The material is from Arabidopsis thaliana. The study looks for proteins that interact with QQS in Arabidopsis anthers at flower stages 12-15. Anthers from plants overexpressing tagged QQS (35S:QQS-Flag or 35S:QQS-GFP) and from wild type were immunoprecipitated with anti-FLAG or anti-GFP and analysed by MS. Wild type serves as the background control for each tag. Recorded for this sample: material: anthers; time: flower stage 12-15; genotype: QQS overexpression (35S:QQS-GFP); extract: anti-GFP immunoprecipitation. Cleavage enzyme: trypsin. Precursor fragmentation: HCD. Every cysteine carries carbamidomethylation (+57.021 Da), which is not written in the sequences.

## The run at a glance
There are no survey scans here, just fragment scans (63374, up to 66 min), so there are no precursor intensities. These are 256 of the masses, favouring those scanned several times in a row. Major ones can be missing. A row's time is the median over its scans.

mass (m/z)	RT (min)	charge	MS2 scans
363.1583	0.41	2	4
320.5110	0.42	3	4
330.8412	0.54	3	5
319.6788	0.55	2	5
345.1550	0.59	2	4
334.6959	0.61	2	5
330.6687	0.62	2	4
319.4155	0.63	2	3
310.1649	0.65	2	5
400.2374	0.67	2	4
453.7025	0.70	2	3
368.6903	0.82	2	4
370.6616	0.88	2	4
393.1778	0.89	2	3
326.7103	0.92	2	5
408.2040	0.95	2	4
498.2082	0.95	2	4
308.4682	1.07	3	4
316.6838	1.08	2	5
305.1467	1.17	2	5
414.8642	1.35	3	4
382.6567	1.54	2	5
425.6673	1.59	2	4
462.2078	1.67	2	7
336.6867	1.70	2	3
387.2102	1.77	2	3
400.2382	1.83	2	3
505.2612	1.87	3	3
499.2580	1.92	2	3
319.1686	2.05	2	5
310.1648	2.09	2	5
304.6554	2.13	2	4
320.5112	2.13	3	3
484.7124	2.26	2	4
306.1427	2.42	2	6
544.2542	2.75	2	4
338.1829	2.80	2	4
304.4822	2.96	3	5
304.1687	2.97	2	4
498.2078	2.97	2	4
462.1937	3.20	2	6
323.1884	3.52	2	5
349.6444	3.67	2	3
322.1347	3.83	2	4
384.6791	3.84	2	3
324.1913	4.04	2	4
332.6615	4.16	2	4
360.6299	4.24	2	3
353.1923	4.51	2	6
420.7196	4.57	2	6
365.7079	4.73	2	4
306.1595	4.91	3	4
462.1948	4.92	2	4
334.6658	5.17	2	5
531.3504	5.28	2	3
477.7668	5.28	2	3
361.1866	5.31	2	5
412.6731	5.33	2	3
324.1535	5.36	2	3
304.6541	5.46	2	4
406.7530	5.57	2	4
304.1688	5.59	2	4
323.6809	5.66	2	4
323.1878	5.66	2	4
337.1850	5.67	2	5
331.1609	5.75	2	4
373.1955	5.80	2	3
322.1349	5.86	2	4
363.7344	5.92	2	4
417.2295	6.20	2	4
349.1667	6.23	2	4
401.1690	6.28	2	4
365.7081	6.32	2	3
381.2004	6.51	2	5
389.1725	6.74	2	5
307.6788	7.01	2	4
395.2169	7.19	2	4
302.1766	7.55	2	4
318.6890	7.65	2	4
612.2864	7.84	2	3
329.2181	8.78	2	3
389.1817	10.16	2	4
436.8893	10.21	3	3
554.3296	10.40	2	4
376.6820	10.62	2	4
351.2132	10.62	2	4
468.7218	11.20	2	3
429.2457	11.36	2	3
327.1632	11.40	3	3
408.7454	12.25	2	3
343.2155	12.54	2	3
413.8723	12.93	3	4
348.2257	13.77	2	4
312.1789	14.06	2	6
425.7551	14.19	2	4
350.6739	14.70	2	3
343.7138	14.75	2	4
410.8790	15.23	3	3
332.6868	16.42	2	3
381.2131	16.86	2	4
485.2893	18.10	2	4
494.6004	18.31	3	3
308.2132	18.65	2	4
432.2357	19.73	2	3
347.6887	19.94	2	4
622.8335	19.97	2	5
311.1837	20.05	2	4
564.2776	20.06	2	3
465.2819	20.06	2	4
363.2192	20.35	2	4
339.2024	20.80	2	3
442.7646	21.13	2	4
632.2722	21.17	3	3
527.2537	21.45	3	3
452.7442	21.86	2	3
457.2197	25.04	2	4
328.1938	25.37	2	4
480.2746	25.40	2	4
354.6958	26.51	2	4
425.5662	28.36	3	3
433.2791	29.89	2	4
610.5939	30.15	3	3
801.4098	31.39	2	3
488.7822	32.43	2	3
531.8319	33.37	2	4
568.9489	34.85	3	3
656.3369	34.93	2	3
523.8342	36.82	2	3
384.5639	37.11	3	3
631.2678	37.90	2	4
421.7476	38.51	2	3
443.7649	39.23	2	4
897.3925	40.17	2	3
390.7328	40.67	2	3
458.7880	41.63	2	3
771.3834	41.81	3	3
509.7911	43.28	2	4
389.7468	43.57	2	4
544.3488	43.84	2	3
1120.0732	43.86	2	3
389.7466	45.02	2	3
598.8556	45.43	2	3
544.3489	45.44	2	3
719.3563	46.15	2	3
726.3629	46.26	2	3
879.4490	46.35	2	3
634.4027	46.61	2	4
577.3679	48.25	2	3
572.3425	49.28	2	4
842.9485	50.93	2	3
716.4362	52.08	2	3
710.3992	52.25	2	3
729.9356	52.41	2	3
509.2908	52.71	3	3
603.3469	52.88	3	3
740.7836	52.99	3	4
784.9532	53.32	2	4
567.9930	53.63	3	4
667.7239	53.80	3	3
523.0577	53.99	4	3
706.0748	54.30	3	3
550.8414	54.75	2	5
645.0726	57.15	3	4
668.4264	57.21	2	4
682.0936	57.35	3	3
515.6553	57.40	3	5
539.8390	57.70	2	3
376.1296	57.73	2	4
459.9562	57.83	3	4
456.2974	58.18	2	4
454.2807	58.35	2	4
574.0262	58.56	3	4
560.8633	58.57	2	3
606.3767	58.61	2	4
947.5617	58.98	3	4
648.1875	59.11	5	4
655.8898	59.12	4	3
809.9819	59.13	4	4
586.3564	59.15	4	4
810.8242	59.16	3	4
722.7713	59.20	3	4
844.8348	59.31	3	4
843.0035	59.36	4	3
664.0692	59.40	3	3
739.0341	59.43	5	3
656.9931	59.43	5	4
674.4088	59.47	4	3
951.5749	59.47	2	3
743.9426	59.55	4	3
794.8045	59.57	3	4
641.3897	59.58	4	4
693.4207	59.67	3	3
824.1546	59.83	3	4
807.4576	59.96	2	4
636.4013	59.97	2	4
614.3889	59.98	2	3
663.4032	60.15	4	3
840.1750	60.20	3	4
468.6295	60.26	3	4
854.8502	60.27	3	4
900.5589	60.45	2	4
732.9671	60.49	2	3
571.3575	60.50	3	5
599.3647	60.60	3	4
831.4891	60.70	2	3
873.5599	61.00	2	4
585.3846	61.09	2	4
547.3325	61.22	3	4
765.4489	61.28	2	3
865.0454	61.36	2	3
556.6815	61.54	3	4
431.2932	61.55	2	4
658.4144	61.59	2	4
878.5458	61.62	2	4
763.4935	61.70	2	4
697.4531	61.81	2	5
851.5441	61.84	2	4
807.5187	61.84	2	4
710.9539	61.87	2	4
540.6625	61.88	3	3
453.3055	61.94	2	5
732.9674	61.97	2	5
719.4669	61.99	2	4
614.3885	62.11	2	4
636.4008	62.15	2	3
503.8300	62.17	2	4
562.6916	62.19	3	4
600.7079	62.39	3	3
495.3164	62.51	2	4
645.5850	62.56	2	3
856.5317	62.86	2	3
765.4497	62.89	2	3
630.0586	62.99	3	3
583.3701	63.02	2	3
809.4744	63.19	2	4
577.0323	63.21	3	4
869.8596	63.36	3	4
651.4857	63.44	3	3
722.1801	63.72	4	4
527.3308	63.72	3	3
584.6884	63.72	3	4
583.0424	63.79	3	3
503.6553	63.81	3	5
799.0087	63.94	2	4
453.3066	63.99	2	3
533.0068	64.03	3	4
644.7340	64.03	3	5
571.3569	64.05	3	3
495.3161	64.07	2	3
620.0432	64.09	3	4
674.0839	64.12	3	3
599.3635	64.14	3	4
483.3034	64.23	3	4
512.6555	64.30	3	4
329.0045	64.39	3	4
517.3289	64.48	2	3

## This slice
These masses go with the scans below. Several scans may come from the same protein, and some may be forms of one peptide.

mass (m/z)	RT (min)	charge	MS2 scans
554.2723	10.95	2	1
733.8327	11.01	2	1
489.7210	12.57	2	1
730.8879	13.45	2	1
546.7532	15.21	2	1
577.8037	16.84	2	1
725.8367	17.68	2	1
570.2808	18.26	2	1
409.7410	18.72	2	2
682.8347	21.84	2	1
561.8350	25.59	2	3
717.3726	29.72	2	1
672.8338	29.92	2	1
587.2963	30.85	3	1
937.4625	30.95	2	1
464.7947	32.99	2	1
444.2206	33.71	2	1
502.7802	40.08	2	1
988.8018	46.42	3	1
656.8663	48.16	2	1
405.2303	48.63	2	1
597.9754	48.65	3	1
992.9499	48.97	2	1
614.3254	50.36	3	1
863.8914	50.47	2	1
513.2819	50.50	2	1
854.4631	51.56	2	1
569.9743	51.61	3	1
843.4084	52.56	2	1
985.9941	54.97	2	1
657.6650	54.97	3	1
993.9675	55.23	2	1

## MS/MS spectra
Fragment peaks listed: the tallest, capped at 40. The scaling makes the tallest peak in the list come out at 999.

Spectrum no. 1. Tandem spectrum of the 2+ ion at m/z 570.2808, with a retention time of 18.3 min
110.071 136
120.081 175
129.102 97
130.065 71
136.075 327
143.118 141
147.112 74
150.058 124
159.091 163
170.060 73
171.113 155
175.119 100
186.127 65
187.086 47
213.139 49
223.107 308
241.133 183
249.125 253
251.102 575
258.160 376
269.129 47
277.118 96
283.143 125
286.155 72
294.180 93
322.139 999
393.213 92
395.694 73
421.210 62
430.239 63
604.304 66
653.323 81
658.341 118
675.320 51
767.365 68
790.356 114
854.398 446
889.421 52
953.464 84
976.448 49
Ion assignments:
175.119	y1 +R
604.304	y5
767.365	y6 +Y
854.398	y7 +S
953.464	y8 +V
286.155	b2 +WV
258.160	a2
136.075	imm(Y)
159.091	imm(W)
Peptide call: WVSYTEQAR - confident

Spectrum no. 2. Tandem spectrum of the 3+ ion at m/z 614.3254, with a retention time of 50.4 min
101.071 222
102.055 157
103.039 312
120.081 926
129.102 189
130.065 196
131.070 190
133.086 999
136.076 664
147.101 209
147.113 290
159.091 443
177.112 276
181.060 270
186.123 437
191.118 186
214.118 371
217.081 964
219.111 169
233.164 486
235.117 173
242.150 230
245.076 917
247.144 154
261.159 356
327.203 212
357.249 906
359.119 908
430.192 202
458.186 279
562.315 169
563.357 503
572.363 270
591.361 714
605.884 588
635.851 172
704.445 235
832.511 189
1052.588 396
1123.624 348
Ion assignments:
147.113	y1 +K
357.249	y3 +PL
591.361	y5 +PH
704.445	y6 +L
1052.588	y9 +GYQ
1123.624	y10 +A
562.315	y10 2+
635.851	y11 2+ +F
245.076	b2 +DE
359.119	b3 +N
458.186	b4 +V
129.102	y1-H2O
217.081	a2
430.192	a4
186.123	int. NV-CO
191.118	int. FA-CO
214.118	int. NV
219.111	int. FA
233.164	int. LF-CO
235.117	int. PH
242.150	int. QL
261.159	int. LF
327.203	int. NVL
101.071	imm(Q)
102.055	imm(E)
120.081	imm(F)
136.076	imm(Y)
Peptide call: DENVLFAGYQLPHPLK - confident

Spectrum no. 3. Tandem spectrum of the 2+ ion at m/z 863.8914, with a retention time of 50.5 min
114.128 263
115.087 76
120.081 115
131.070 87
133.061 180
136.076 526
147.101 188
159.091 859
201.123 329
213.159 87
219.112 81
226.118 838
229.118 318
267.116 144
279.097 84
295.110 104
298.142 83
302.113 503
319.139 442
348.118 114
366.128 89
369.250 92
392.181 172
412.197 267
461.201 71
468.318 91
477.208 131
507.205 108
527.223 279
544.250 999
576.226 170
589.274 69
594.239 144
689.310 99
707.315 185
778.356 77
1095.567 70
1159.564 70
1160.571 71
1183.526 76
Ion assignments:
133.061	y1 +N
319.139	y2 +W
544.250	y4 +PQ
229.118	b2 +DL
392.181	b3 +Y
507.205	b4 +D
594.239	b5 +S
778.356	b7 +IA
1183.526	b11
302.113	y2-NH3
527.223	y4-NH3
576.226	b5-H2O
689.310	b6-H2O
201.123	a2
226.118	int. PQ
279.097	int. YD
348.118	int. YDS-H2O
366.128	int. YDS
412.197	int. PQW
136.076	imm(Y)
159.091	imm(W)
Peptide call: DLYDSIAAGNYPQWN - confident

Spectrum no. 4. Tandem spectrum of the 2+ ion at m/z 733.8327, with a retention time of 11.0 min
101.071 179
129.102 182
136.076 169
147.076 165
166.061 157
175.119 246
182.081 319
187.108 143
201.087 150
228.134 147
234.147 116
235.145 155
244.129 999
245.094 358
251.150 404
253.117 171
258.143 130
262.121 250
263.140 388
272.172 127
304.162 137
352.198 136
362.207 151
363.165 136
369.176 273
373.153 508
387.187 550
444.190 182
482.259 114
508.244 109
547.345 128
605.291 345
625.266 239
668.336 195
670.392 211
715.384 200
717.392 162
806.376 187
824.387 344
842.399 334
Ion assignments:
182.081	y1 +Y
253.117	y2 +A
625.266	y5 +PM(ox)Q
251.150	b2 +IH
352.198	b3 +T
668.336	b6 +TSQ
842.399	b8 +SS
363.165	y3-H2O
824.387	b8-H2O
373.153	int. PM(ox)Q
444.190	int. PM(ox)QA
101.071	imm(Q)
136.076	imm(Y)
Peptide call: IHTTSQSSPM(ox)QAY - confident

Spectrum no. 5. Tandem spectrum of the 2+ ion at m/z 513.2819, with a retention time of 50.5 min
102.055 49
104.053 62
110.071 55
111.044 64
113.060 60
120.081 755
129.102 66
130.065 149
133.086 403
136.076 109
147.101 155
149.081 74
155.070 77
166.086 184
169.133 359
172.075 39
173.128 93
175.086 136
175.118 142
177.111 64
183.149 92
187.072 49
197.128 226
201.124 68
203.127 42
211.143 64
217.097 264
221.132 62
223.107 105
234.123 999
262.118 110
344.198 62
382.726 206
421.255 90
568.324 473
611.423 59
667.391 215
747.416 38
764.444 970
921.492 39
Ion assignments:
175.118	y1 +R
421.255	y3 +FV
568.324	y4 +F
667.391	y5 +V
764.444	y6 +P
382.726	y6 2+
262.118	b2 +NF
747.416	y6-NH3
234.123	a2
169.133	int. PV-CO
197.128	int. PV
344.198	int. FPV
120.081	imm(F)
Peptide call: NFPVFFVR - confident

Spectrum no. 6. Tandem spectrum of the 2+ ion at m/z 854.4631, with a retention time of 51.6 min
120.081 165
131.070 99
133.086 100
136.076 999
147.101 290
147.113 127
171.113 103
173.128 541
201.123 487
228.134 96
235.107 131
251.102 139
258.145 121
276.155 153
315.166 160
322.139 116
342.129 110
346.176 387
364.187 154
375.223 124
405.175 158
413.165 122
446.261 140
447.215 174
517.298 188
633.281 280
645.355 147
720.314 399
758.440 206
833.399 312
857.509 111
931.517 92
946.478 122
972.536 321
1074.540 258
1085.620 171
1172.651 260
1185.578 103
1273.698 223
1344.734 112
Ion assignments:
147.113	y1 +K
276.155	y2 +E
375.223	y3 +V
446.261	y4 +A
517.298	y5 +A
645.355	y6 +Q
758.440	y7 +L
857.509	y8 +V
972.536	y9 +D
1085.620	y10 +L
1172.651	y11 +S
1273.698	y12 +T
1344.734	y13 +A
201.123	b2 +IS
364.187	b3 +Y
258.145	y2-H2O
346.176	b3-H2O
833.399	b8-H2O
173.128	a2
171.113	int. AV
235.107	int. YA
251.102	int. SY
322.139	int. SYA
136.076	imm(Y)
Peptide call: ISYATSLDVLQAAVEK - confident
Looks chimeric with: SINPDEAVAYGAAVQGAILSGEGNEK [z=3] - b3 315.166, y6 633.281, y7 720.314, y9 946.478, y11 1074.540

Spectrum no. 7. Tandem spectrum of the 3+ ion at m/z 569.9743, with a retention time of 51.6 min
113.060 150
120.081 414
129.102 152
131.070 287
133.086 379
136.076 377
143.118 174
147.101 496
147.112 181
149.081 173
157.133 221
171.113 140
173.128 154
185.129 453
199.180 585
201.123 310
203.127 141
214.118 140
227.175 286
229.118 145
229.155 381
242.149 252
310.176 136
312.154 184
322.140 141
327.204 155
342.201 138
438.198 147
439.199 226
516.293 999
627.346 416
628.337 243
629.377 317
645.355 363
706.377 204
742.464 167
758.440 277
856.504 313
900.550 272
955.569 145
The same neutral mass as scan 6, in a different charge state and at about the same time. The peaks in common include scan 6's b2, y1, y6 and y7.
Ion assignments:
147.112	y1 +K
645.355	y6
758.440	y7 +L
201.123	b2 +IS
129.102	y1-H2O
627.346	y6-H2O
628.337	y6-NH3
173.128	a2
242.149	int. AAV
322.140	int. SYA
136.076	imm(Y)
Peptide call: ISYATSLDVLQAAVEK - fairly confident
Looks chimeric with: LAVNLIPFPR [z=2] - b2 185.129, y4 516.293, y5 629.377, y6 742.464, y7 856.504, y8 955.569

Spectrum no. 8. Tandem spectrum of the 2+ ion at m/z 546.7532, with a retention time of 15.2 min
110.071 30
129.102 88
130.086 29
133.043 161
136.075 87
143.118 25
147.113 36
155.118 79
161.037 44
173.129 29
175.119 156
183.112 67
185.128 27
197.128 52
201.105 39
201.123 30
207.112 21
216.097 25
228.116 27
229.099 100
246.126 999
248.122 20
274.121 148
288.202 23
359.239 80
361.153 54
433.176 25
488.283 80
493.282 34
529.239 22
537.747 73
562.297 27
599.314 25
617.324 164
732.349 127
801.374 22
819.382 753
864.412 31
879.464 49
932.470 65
Ion assignments:
175.119	y1 +R
288.202	y2 +I
359.239	y3 +A
488.283	y4 +E
617.324	y5 +E
732.349	y6 +D
819.382	y7 +S
932.470	y8 +L
274.121	b2 +CL
361.153	b3 +S
599.314	y5-H2O
801.374	y7-H2O
133.043	a1
246.126	a2
537.747	parent-H2O 2+
173.129	int. LS-CO
183.112	int. LS-H2O
185.128	int. AI
201.123	int. LS
Peptide call: CLSDEEAIR - confident

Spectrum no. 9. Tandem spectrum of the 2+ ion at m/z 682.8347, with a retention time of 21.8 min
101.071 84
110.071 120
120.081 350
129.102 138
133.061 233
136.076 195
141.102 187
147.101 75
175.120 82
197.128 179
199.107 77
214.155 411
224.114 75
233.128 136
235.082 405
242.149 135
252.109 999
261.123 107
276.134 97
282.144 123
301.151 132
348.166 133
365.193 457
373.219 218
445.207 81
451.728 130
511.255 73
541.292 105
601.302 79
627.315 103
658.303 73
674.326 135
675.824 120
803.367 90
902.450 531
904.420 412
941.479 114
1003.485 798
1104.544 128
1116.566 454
Ion assignments:
175.120	y1 +R
902.450	y8
451.728	y8 2+
1104.544	y10 +TT
601.302	y11 2+ +P
261.123	b2 +YP
445.207	b4-H2O
233.128	a2
674.326	parent-NH3 2+
136.076	imm(Y)
Peptide call: YPTTPIVCSGNR - fairly confident

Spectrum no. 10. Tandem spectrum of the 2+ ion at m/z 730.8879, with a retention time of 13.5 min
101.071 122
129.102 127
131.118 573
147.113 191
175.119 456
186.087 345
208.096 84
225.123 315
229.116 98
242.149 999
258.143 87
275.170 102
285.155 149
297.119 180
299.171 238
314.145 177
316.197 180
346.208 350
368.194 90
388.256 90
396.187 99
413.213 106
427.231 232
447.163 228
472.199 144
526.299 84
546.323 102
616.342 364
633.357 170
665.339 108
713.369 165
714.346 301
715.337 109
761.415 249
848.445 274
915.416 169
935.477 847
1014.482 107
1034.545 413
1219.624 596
Ion assignments:
147.113	y1 +K
275.170	y2 +Q
346.208	y3 +A
546.323	y5 +SI
633.357	y6 +S
761.415	y8 +GA
848.445	y9 +S
935.477	y10 +S
1034.545	y11 +V
1219.624	y13 +GQ
242.149	b2 +LQ
299.171	b3 +G
427.231	b4 +Q
526.299	b5 +V
129.102	y1-H2O
258.143	y2-NH3
665.339	y14-H2O 2+
225.123	b2-NH3
186.087	int. QG
285.155	int. GQV
314.145	int. QGQ
413.213	int. QGQV
101.071	imm(Q)
Peptide call: LQGQVSSGASSIAQK - confident

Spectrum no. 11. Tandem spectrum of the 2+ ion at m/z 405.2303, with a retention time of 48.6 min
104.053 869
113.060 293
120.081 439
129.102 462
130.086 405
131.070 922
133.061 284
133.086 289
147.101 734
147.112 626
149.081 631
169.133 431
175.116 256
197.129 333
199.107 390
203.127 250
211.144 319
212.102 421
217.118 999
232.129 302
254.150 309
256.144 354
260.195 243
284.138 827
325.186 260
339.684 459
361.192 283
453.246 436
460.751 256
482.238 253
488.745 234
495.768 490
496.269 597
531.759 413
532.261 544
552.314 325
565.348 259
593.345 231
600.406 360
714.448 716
Ion assignments:
175.116	y1 +R
552.314	y4 +TIY
339.684	y6-H2O 2+
Peptide call: LSGTIYR - doubtful

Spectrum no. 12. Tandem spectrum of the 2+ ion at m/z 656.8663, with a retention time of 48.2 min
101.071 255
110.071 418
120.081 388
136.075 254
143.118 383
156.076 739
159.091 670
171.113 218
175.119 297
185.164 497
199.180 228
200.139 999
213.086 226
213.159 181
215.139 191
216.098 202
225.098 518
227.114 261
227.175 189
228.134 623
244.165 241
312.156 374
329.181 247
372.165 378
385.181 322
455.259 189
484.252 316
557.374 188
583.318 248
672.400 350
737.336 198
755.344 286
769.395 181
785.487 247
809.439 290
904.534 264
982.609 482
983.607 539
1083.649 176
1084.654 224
Ion assignments:
175.119	y1 +R
672.400	y6
785.487	y7 +I
171.113	b2 +GI
143.118	a2
101.071	imm(Q)
Peptide call: GINDQIEAAILR - fairly confident

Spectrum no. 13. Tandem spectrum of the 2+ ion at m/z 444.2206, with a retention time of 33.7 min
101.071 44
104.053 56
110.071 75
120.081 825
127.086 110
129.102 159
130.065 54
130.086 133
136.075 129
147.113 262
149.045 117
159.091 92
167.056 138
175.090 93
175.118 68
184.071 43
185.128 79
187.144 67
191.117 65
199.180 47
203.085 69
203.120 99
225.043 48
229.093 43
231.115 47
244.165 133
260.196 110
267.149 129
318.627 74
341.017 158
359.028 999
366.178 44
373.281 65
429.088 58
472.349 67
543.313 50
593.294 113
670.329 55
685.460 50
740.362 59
Ion assignments:
147.113	y1 +K
260.196	y2 +I
593.294	y5 +MDS
740.362	y6 +F
129.102	y1-H2O
130.086	y1-NH3
267.149	a2
104.053	imm(M)
120.081	imm(F)
Peptide call: FFMDSIK - confident

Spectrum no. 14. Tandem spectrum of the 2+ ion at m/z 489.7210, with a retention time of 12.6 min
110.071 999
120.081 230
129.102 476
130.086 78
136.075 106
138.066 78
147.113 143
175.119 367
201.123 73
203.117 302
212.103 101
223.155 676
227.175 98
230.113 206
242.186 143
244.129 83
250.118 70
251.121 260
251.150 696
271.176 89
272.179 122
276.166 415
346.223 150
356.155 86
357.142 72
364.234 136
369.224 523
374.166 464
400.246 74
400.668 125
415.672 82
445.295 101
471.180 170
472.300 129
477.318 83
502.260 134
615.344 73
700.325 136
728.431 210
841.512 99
Ion assignments:
175.119	y1 +R
369.224	y3 +PP
700.325	y6 +ESD
251.121	a2
120.081	imm(F)
Peptide call: FMESDPPR - fairly confident

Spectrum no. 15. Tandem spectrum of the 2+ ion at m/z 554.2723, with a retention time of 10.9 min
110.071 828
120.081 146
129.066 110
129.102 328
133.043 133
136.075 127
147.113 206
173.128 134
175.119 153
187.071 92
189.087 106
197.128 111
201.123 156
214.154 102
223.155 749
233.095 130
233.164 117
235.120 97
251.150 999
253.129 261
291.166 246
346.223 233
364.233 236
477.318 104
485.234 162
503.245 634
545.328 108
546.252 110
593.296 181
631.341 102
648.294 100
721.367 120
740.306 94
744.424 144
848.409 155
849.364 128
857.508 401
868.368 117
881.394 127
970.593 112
Ion assignments:
147.113	y1 +K
593.296	y5
129.066	b2 +AG
129.102	y1-H2O
Peptide call: AGGETVAEM(ox)VK - fairly confident

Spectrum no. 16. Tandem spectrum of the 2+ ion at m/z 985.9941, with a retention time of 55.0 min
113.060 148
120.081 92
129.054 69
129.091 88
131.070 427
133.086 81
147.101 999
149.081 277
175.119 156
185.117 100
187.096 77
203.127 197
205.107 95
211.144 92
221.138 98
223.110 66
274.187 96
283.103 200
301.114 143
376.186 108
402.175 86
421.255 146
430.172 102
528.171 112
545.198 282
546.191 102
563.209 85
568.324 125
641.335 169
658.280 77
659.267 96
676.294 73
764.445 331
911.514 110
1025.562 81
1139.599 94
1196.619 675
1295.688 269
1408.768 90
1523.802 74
Against scan 5, the neutral mass is about 945.42 Da heavier. Shared peaks include scan 5's y1, y3, y4 and y6.
Ion assignments:
175.119	y1 +R
274.187	y2 +V
421.255	y3 +F
568.324	y4 +F
764.445	y6 +PV
911.514	y7 +F
1025.562	y8 +N
1139.599	y9 +N
1196.619	y10 +G
1295.688	y11 +V
1408.768	y12 +L
1523.802	y13 +D
301.114	b3 +EGN
563.209	b5 +FD
676.294	b6 +L
283.103	b3-H2O
430.172	b4-H2O
545.198	b5-H2O
658.280	b6-H2O
659.267	b6-NH3
376.186	int. FDL
120.081	imm(F)
Peptide call: EGNFDLVGNNFPVFFVR - confident

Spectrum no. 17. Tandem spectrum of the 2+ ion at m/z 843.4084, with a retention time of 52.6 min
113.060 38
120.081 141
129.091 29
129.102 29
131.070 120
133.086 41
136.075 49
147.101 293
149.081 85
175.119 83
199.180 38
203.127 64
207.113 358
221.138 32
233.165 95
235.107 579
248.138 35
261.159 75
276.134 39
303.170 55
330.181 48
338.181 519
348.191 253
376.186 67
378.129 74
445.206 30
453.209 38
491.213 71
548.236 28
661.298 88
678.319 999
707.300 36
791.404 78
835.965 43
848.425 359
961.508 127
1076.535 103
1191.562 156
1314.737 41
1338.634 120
Ion assignments:
175.119	y1 +R
338.181	y2 +Y
453.209	y3 +D
678.319	y5 +PQ
791.404	y6 +I
848.425	y7 +G
961.508	y8 +L
1076.535	y9 +D
1191.562	y10 +D
1338.634	y11 +F
235.107	b2 +SF
348.191	b3 +L
661.298	y5-NH3
330.181	b3-H2O
707.300	b6-H2O
207.113	a2
233.165	int. FL-CO
261.159	int. FL
376.186	int. LFD
378.129	int. FDD
491.213	int. LFDD
120.081	imm(F)
136.075	imm(Y)
Peptide call: SFLFDDLGIPQDYR - confident

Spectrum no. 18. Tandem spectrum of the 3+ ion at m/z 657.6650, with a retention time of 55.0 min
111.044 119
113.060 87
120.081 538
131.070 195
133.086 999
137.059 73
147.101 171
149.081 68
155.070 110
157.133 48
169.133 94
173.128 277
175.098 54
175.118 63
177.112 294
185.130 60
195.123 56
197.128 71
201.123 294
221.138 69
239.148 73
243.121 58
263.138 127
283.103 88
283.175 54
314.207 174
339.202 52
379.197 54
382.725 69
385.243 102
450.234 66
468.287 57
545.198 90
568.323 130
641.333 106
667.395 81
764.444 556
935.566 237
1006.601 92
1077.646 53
The same neutral mass as scan 16, in a different charge state and at about the same time. Recurring here: scan 16's y1, y4 and y6.
Ion assignments:
175.118	y1 +R
568.323	y4 +FFV
667.395	y5 +V
764.444	y6 +P
382.725	y6 2+
283.103	b3-H2O
545.198	b5-H2O
120.081	imm(F)
Peptide call: EGNFDLVGNNFPVFFVR - fairly confident
Looks chimeric with: SLLALQGPLAAPVLQHLTK [z=3] - b2 201.123, b3 314.207, b4 385.243, y8 935.566, y9 1006.601, y10 1077.646

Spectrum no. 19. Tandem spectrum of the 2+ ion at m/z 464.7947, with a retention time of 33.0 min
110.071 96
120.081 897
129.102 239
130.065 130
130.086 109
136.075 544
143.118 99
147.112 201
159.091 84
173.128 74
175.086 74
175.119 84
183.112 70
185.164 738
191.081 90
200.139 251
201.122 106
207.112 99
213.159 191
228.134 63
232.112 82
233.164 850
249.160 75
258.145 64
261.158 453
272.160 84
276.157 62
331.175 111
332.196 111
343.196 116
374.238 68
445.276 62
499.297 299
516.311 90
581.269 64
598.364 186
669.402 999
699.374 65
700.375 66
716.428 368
Ion assignments:
147.112	y1 +K
261.158	y2 +N
374.238	y3 +L
445.276	y4 +A
516.311	y5 +A
716.428	y7 +SL
213.159	b2 +VI
129.102	y1-H2O
130.086	y1-NH3
185.164	a2
272.160	int. SLA
343.196	int. SLAA
Peptide call: VISLAALNK - confident

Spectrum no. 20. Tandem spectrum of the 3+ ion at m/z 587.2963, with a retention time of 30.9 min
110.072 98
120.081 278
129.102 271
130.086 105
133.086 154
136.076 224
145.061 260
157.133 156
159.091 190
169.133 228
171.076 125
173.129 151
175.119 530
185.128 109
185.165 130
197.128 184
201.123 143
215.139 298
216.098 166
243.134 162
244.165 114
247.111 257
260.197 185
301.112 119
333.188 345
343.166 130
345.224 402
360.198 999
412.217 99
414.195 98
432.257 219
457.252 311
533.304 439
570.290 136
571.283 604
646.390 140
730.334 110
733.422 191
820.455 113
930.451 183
Ion assignments:
175.119	y1 +R
333.188	y3 +GT
432.257	y4 +V
533.304	y5 +T
646.390	y6 +L
733.422	y7 +S
820.455	y8 +S
145.061	b2 +SG
216.098	b3 +A
412.217	b5 +PV
159.091	imm(W)
Peptide call: SGAPVWNNNSSLTVGTR - confident

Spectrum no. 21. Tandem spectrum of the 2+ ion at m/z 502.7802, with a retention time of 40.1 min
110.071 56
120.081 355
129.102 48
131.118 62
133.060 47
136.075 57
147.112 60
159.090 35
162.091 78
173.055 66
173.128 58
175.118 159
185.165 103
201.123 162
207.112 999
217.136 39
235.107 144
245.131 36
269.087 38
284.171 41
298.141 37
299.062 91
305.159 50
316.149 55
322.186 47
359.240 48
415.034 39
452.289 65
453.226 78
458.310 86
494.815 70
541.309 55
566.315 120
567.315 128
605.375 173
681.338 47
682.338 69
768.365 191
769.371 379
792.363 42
Ion assignments:
175.118	y1 +R
359.240	y3 +LA
458.310	y4 +V
605.375	y5 +F
173.055	b2 +GD
269.087	b4-H2O
120.081	imm(F)
Peptide call: GDGGLFVLAR - confident

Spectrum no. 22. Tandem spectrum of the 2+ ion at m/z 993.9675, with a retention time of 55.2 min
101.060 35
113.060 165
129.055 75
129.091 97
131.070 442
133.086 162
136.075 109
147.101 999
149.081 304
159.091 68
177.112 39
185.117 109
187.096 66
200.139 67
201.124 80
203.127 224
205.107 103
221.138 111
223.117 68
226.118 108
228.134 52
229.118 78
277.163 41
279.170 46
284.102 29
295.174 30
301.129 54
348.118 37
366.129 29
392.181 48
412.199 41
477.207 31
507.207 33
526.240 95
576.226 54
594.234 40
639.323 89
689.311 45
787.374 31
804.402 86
Compared with scan 3, this peptide measures about 260.15 Da heavier. Recurring here: scan 3's b2, b3, b4 and b5. Shifted by that mass: that scan's y4 to 804.402 (y6 here).
Ion assignments:
279.170	y2 +LF
804.402	y6
229.118	b2 +DL
392.181	b3 +Y
507.207	b4 +D
594.234	b5 +S
787.374	y6-NH3
576.226	b5-H2O
689.311	b6-H2O
201.124	a2
136.075	imm(Y)
159.091	imm(W)
Peptide call: DLYDSIAAGNYPQWNLF - fairly confident

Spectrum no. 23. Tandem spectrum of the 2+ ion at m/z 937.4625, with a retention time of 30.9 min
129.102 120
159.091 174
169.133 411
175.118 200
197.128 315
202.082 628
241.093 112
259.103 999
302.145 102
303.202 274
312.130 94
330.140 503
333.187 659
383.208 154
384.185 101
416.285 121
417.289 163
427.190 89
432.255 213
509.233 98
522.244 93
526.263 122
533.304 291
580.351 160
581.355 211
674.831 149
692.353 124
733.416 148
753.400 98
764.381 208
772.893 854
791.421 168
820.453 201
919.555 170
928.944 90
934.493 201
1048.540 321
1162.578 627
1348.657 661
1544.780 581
Against scan 20, this peptide measures about 114.04 Da heavier. Shared peaks include scan 20's y1, y3, y4, y5, y7 and y8. Shifted by that mass: that scan's b2 to 259.103 (b3 here), b3 to 330.140 (b4 here), b5 to 526.263 (b6 here).
Ion assignments:
175.118	y1 +R
333.187	y3 +GT
432.255	y4 +V
533.304	y5 +T
733.416	y7 +SL
820.453	y8 +S
934.493	y9 +N
1048.540	y10 +N
1162.578	y11 +N
1348.657	y12 +W
674.831	y12 2+
1544.780	y14 +PV
772.893	y14 2+
202.082	b2 +NS
259.103	b3 +G
330.140	b4 +A
427.190	b5 +P
526.263	b6 +V
764.381	y14-NH3 2+
241.093	b3-H2O
312.130	b4-H2O
509.233	b6-NH3
302.145	a4
928.944	parent-NH3 2+
169.133	int. PV-CO
197.128	int. PV
383.208	int. PVW
159.091	imm(W)
Peptide call: NSGAPVWNNNSSLTVGTR - confident

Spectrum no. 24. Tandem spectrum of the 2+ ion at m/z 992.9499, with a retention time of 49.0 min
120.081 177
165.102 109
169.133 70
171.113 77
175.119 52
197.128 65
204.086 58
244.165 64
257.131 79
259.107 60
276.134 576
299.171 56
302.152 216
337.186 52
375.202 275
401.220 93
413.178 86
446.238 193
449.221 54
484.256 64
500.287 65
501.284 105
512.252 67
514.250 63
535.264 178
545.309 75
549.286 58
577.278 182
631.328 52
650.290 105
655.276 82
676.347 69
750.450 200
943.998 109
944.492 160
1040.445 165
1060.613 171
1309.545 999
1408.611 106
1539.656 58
Ion assignments:
175.119	y1 +R
535.264	y4 +SCI
650.290	y5 +D
1040.445	y9
1309.545	y12 +PGD
655.276	y12 2+
1408.611	y13 +V
1539.656	y14 +M
276.134	b2 +FQ
375.202	b3 +V
446.238	b4 +A
577.278	b5 +M
676.347	b6 +V
259.107	b2-NH3
549.286	a5
169.133	int. VP-CO
171.113	int. VA
197.128	int. VP
299.171	int. QVA
302.152	int. VAM
401.220	int. VAMV
120.081	imm(F)
Peptide call: FQVAMVPGDAFGDDSCIR - confident

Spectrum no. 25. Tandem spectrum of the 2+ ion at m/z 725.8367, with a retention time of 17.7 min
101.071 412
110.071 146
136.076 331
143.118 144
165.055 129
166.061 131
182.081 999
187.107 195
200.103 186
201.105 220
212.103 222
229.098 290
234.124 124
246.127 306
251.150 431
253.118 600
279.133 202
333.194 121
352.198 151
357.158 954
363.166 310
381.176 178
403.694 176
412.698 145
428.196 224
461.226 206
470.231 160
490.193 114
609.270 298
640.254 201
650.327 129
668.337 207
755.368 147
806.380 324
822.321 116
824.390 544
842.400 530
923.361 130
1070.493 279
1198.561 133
Relative to scan 4, the neutral mass is about 15.99 Da lighter. Shared peaks include that scan's b2, b3, b6, b8, y1 and y2. Shifted by that mass: that scan's y5 to 609.270.
Ion assignments:
182.081	y1 +Y
253.118	y2 +A
381.176	y3 +Q
609.270	y5 +PM
251.150	b2 +IH
352.198	b3 +T
668.337	b6 +TSQ
755.368	b7 +S
842.400	b8 +S
470.231	b9 2+ +P
1070.493	b10 +M
1198.561	b11 +Q
363.166	y3-H2O
650.327	b6-H2O
824.390	b8-H2O
412.698	b8-H2O 2+
461.226	b9-H2O 2+
200.103	int. QA
201.105	int. PM-CO
229.098	int. PM
357.158	int. PMQ
428.196	int. PMQA
101.071	imm(Q)
110.071	imm(H)
136.076	imm(Y)
Peptide call: IHTTSQSSPMQAY - confident

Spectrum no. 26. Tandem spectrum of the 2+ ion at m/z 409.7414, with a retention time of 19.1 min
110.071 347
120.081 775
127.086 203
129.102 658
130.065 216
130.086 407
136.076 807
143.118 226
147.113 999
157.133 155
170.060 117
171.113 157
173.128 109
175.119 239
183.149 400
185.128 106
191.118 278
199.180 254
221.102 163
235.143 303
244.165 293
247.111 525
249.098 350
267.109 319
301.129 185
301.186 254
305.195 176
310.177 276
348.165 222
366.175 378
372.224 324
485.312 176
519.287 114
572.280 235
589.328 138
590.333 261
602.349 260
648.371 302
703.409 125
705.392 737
Ion assignments:
147.113	y1 +K
244.165	y2 +P
301.186	y3 +G
372.224	y4 +A
485.312	y5 +L
648.371	y6 +Y
705.392	y7 +G
171.113	b2 +LG
129.102	y1-H2O
130.086	y1-NH3
143.118	a2
136.076	imm(Y)
Peptide call: LGYLAGPK - confident

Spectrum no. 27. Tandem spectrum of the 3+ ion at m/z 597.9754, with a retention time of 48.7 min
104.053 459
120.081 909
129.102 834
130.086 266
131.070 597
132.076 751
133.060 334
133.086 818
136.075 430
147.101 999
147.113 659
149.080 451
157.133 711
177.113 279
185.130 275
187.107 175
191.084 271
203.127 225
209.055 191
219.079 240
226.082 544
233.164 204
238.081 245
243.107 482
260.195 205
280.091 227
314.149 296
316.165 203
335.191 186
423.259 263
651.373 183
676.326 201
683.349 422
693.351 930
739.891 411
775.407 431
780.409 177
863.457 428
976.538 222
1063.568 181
Ion assignments:
147.113	y1 +K
260.195	y2 +L
423.259	y3 +Y
651.373	y5 +LD
780.409	y6 +E
683.349	y11 2+
739.891	y12 2+ +I
775.407	y13 2+ +A
243.107	b2 +NQ
314.149	b3 +A
129.102	y1-H2O
130.086	y1-NH3
226.082	b2-NH3
676.326	b12-H2O 2+
136.075	imm(Y)
Peptide call: NQAINDLDKELDYLK - confident

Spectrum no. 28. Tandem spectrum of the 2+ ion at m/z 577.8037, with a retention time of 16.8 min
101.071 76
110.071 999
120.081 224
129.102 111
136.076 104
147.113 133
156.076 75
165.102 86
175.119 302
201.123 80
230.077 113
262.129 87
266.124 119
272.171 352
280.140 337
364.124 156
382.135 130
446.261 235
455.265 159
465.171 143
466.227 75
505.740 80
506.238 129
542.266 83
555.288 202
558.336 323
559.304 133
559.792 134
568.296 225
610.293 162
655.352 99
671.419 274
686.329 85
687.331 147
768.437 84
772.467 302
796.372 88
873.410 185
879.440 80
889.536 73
Ion assignments:
175.119	y1 +R
558.336	y5
671.419	y6 +I
772.467	y7 +T
455.265	y8 2+ +H
382.135	b3 +EDH
446.261	y8-H2O 2+
364.124	b3-H2O
465.171	b4-H2O
568.296	parent-H2O 2+
110.071	imm(H)
Peptide call: EDHTIGNIVR at M+1 - confident

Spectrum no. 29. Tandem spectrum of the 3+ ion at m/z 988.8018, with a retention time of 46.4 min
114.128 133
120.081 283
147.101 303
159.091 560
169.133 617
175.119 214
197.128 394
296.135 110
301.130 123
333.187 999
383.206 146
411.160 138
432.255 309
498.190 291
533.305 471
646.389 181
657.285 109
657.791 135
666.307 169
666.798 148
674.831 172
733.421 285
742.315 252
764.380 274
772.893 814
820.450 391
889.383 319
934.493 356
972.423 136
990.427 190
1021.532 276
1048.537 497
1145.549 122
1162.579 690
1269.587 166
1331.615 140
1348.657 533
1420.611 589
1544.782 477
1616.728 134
Against scan 23, this peptide measures about 1090.47 Da heavier. Recurring here: that scan's y8, y9, y10, y11, y12, y12 2+, y14 and y14 2+. Moved by the same mass: scan 23's b4 to 1420.611 (b14 here), b6 to 1616.728 (b16 here).
Ion assignments:
175.119	y1 +R
333.187	y3 +GT
432.255	y4 +V
533.305	y5 +T
646.389	y6 +L
733.421	y7 +S
820.450	y8 +S
934.493	y9 +N
1048.537	y10 +N
1162.579	y11 +N
1348.657	y12 +W
674.831	y12 2+
1544.782	y14 +PV
772.893	y14 2+
296.135	b3 +SAH
411.160	b4 +D
498.190	b5 +S
742.315	b7 +PF
889.383	b8 +F
990.427	b9 +T
1420.611	b14
1616.728	b16 +PV
1145.549	y11-NH3
764.380	y14-NH3 2+
972.423	b9-H2O
169.133	int. PV-CO
197.128	int. PV
301.130	int. WN
383.206	int. PVW
120.081	imm(F)
159.091	imm(W)
Peptide call: SAHDSPFFTTNSGAPVWNNNSSLTVGTR - confident

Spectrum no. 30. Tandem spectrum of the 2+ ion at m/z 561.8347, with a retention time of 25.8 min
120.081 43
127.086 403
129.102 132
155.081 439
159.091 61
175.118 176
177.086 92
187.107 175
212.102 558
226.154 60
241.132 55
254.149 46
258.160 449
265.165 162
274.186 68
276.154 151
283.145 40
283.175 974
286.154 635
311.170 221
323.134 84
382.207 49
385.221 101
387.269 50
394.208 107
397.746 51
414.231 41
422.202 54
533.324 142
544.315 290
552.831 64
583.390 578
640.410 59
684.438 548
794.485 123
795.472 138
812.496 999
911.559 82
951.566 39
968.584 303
Ion assignments:
175.118	y1 +R
274.186	y2 +V
387.269	y3 +I
583.390	y5 +PV
684.438	y6 +T
812.496	y7 +Q
911.559	y8 +V
968.584	y9 +G
533.324	y10 2+ +P
155.081	b2 +GP
212.102	b3 +G
311.170	b4 +V
794.485	y7-H2O
795.472	y7-NH3
397.746	y7-H2O 2+
951.566	y9-NH3
422.202	b5-NH3
127.086	a2
283.175	a4
552.831	parent-H2O 2+
254.149	int. PGV
382.207	int. PGVQ
Peptide call: GPGVQTPVIVR - confident

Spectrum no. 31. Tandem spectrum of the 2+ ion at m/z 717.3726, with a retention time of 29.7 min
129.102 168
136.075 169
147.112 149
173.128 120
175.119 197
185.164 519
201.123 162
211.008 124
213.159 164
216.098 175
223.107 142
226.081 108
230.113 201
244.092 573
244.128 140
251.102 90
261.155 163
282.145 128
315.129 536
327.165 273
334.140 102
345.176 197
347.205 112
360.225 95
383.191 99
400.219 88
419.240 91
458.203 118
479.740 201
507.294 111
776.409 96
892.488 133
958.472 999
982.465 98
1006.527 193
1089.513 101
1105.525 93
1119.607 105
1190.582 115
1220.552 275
Ion assignments:
147.112	y1 +K
261.155	y2 +N
360.225	y3 +V
507.294	y4 +F
892.488	y9
1006.527	y10 +N
1119.607	y11 +L
244.092	b2 +NE
315.129	b3 +A
129.102	y1-H2O
244.128	y2-NH3
226.081	b2-H2O
216.098	a2
Peptide call: NEALNGGGTLFVNK - confident

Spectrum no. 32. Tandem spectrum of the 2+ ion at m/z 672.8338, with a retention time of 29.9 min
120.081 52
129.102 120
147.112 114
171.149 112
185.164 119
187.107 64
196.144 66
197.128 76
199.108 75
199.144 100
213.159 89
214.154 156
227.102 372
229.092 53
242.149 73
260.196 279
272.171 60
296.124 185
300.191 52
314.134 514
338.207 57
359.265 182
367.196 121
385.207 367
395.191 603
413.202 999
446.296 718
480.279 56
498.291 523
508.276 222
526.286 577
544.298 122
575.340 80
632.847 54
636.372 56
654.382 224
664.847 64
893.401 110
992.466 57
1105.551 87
Ion assignments: no ion series assigned
Peptide call: unidentified

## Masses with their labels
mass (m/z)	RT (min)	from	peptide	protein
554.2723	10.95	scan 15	AGGETVAEM(ox)VK	PAT
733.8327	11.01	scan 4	IHTTSQSSPM(ox)QAY	NRPB11
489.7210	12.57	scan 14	FMESDPPR	PAP3
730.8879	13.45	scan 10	LQGQVSSGASSIAQK	PAT
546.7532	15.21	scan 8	CLSDEEAIR	CAT1
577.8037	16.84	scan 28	EDHTIGNIVR at M+1	NRPB11
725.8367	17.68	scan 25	IHTTSQSSPMQAY	NRPB11
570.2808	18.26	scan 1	WVSYTEQAR	PAT
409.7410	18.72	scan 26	LGYLAGPK	PAT
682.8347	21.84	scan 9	YPTTPIVCSGNR	CAT1
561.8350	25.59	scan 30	GPGVQTPVIVR	CAT1
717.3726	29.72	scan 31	NEALNGGGTLFVNK	CER3
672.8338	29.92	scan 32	unknown	-
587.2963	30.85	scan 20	SGAPVWNNNSSLTVGTR	CAT1
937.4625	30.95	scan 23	NSGAPVWNNNSSLTVGTR	CAT1
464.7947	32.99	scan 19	VISLAALNK	CER3
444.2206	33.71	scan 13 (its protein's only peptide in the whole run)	FFMDSIK	SGS3 (rests on one peptide)
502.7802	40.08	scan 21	GDGGLFVLAR	PAP3
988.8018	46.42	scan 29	SAHDSPFFTTNSGAPVWNNNSSLTVGTR	CAT1
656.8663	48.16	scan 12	GINDQIEAAILR	CER3
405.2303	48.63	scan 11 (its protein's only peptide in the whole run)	LSGTIYR (only a guess)	Leucine-rich repeat-containing N-terminal plant-type domain-containing protein (A0A178WPJ2), if the peptide is right (rests on one peptide)
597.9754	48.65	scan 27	NQAINDLDKELDYLK	NRPB11
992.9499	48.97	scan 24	FQVAMVPGDAFGDDSCIR	PAT
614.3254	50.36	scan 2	DENVLFAGYQLPHPLK	NRPB11
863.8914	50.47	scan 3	DLYDSIAAGNYPQWN	CAT1
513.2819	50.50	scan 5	NFPVFFVR	CAT1
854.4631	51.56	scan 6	ISYATSLDVLQAAVEK	PAT
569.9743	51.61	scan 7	ISYATSLDVLQAAVEK	PAT
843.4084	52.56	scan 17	SFLFDDLGIPQDYR	CAT1
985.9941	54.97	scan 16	EGNFDLVGNNFPVFFVR	CAT1
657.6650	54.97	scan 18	EGNFDLVGNNFPVFFVR	CAT1
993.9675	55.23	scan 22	DLYDSIAAGNYPQWNLF	CAT1

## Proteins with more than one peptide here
- Scans 1, 6, 7, 10, 15, 24 and 26: 6 peptides of Bifunctional aspartate aminotransferase and glutamate/aspartate-prephenate aminotransferase (PAT, Q9SIE1). These scans cover residues 193-201, 315-322, 331-345, 356-366 and 428-461 of its 475 residues.
- Scans 2, 4, 25, 27 and 28: 4 peptides of DNA-directed RNA polymerases II, IV and V subunit 11 (NRPB11, Q38859). These scans cover residues 38-47, 53-68 and 75-102 of its 116 residues.
- Scans 3, 5, 8, 9, 16, 17, 18, 20, 22, 23, 29 and 30: 11 peptides of Catalase-1 (CAT1, Q96528). These scans cover residues 10-37, 92-102, 130-146, 187-200, 234-242, 254-270 and 406-417 of its 492 residues.
- Scans 12, 19 and 31: 3 peptides of Very-long-chain aldehyde decarbonylase CER3 (CER3, Q8H1Z0). These scans cover residues 385-396 and 404-426 of its 632 residues.
- Scans 14 and 21: 2 peptides of Probable plastid-lipid-associated protein 3, chloroplastic (PAP3, O82291). These scans cover residues 116-123 and 359-368 of its 376 residues.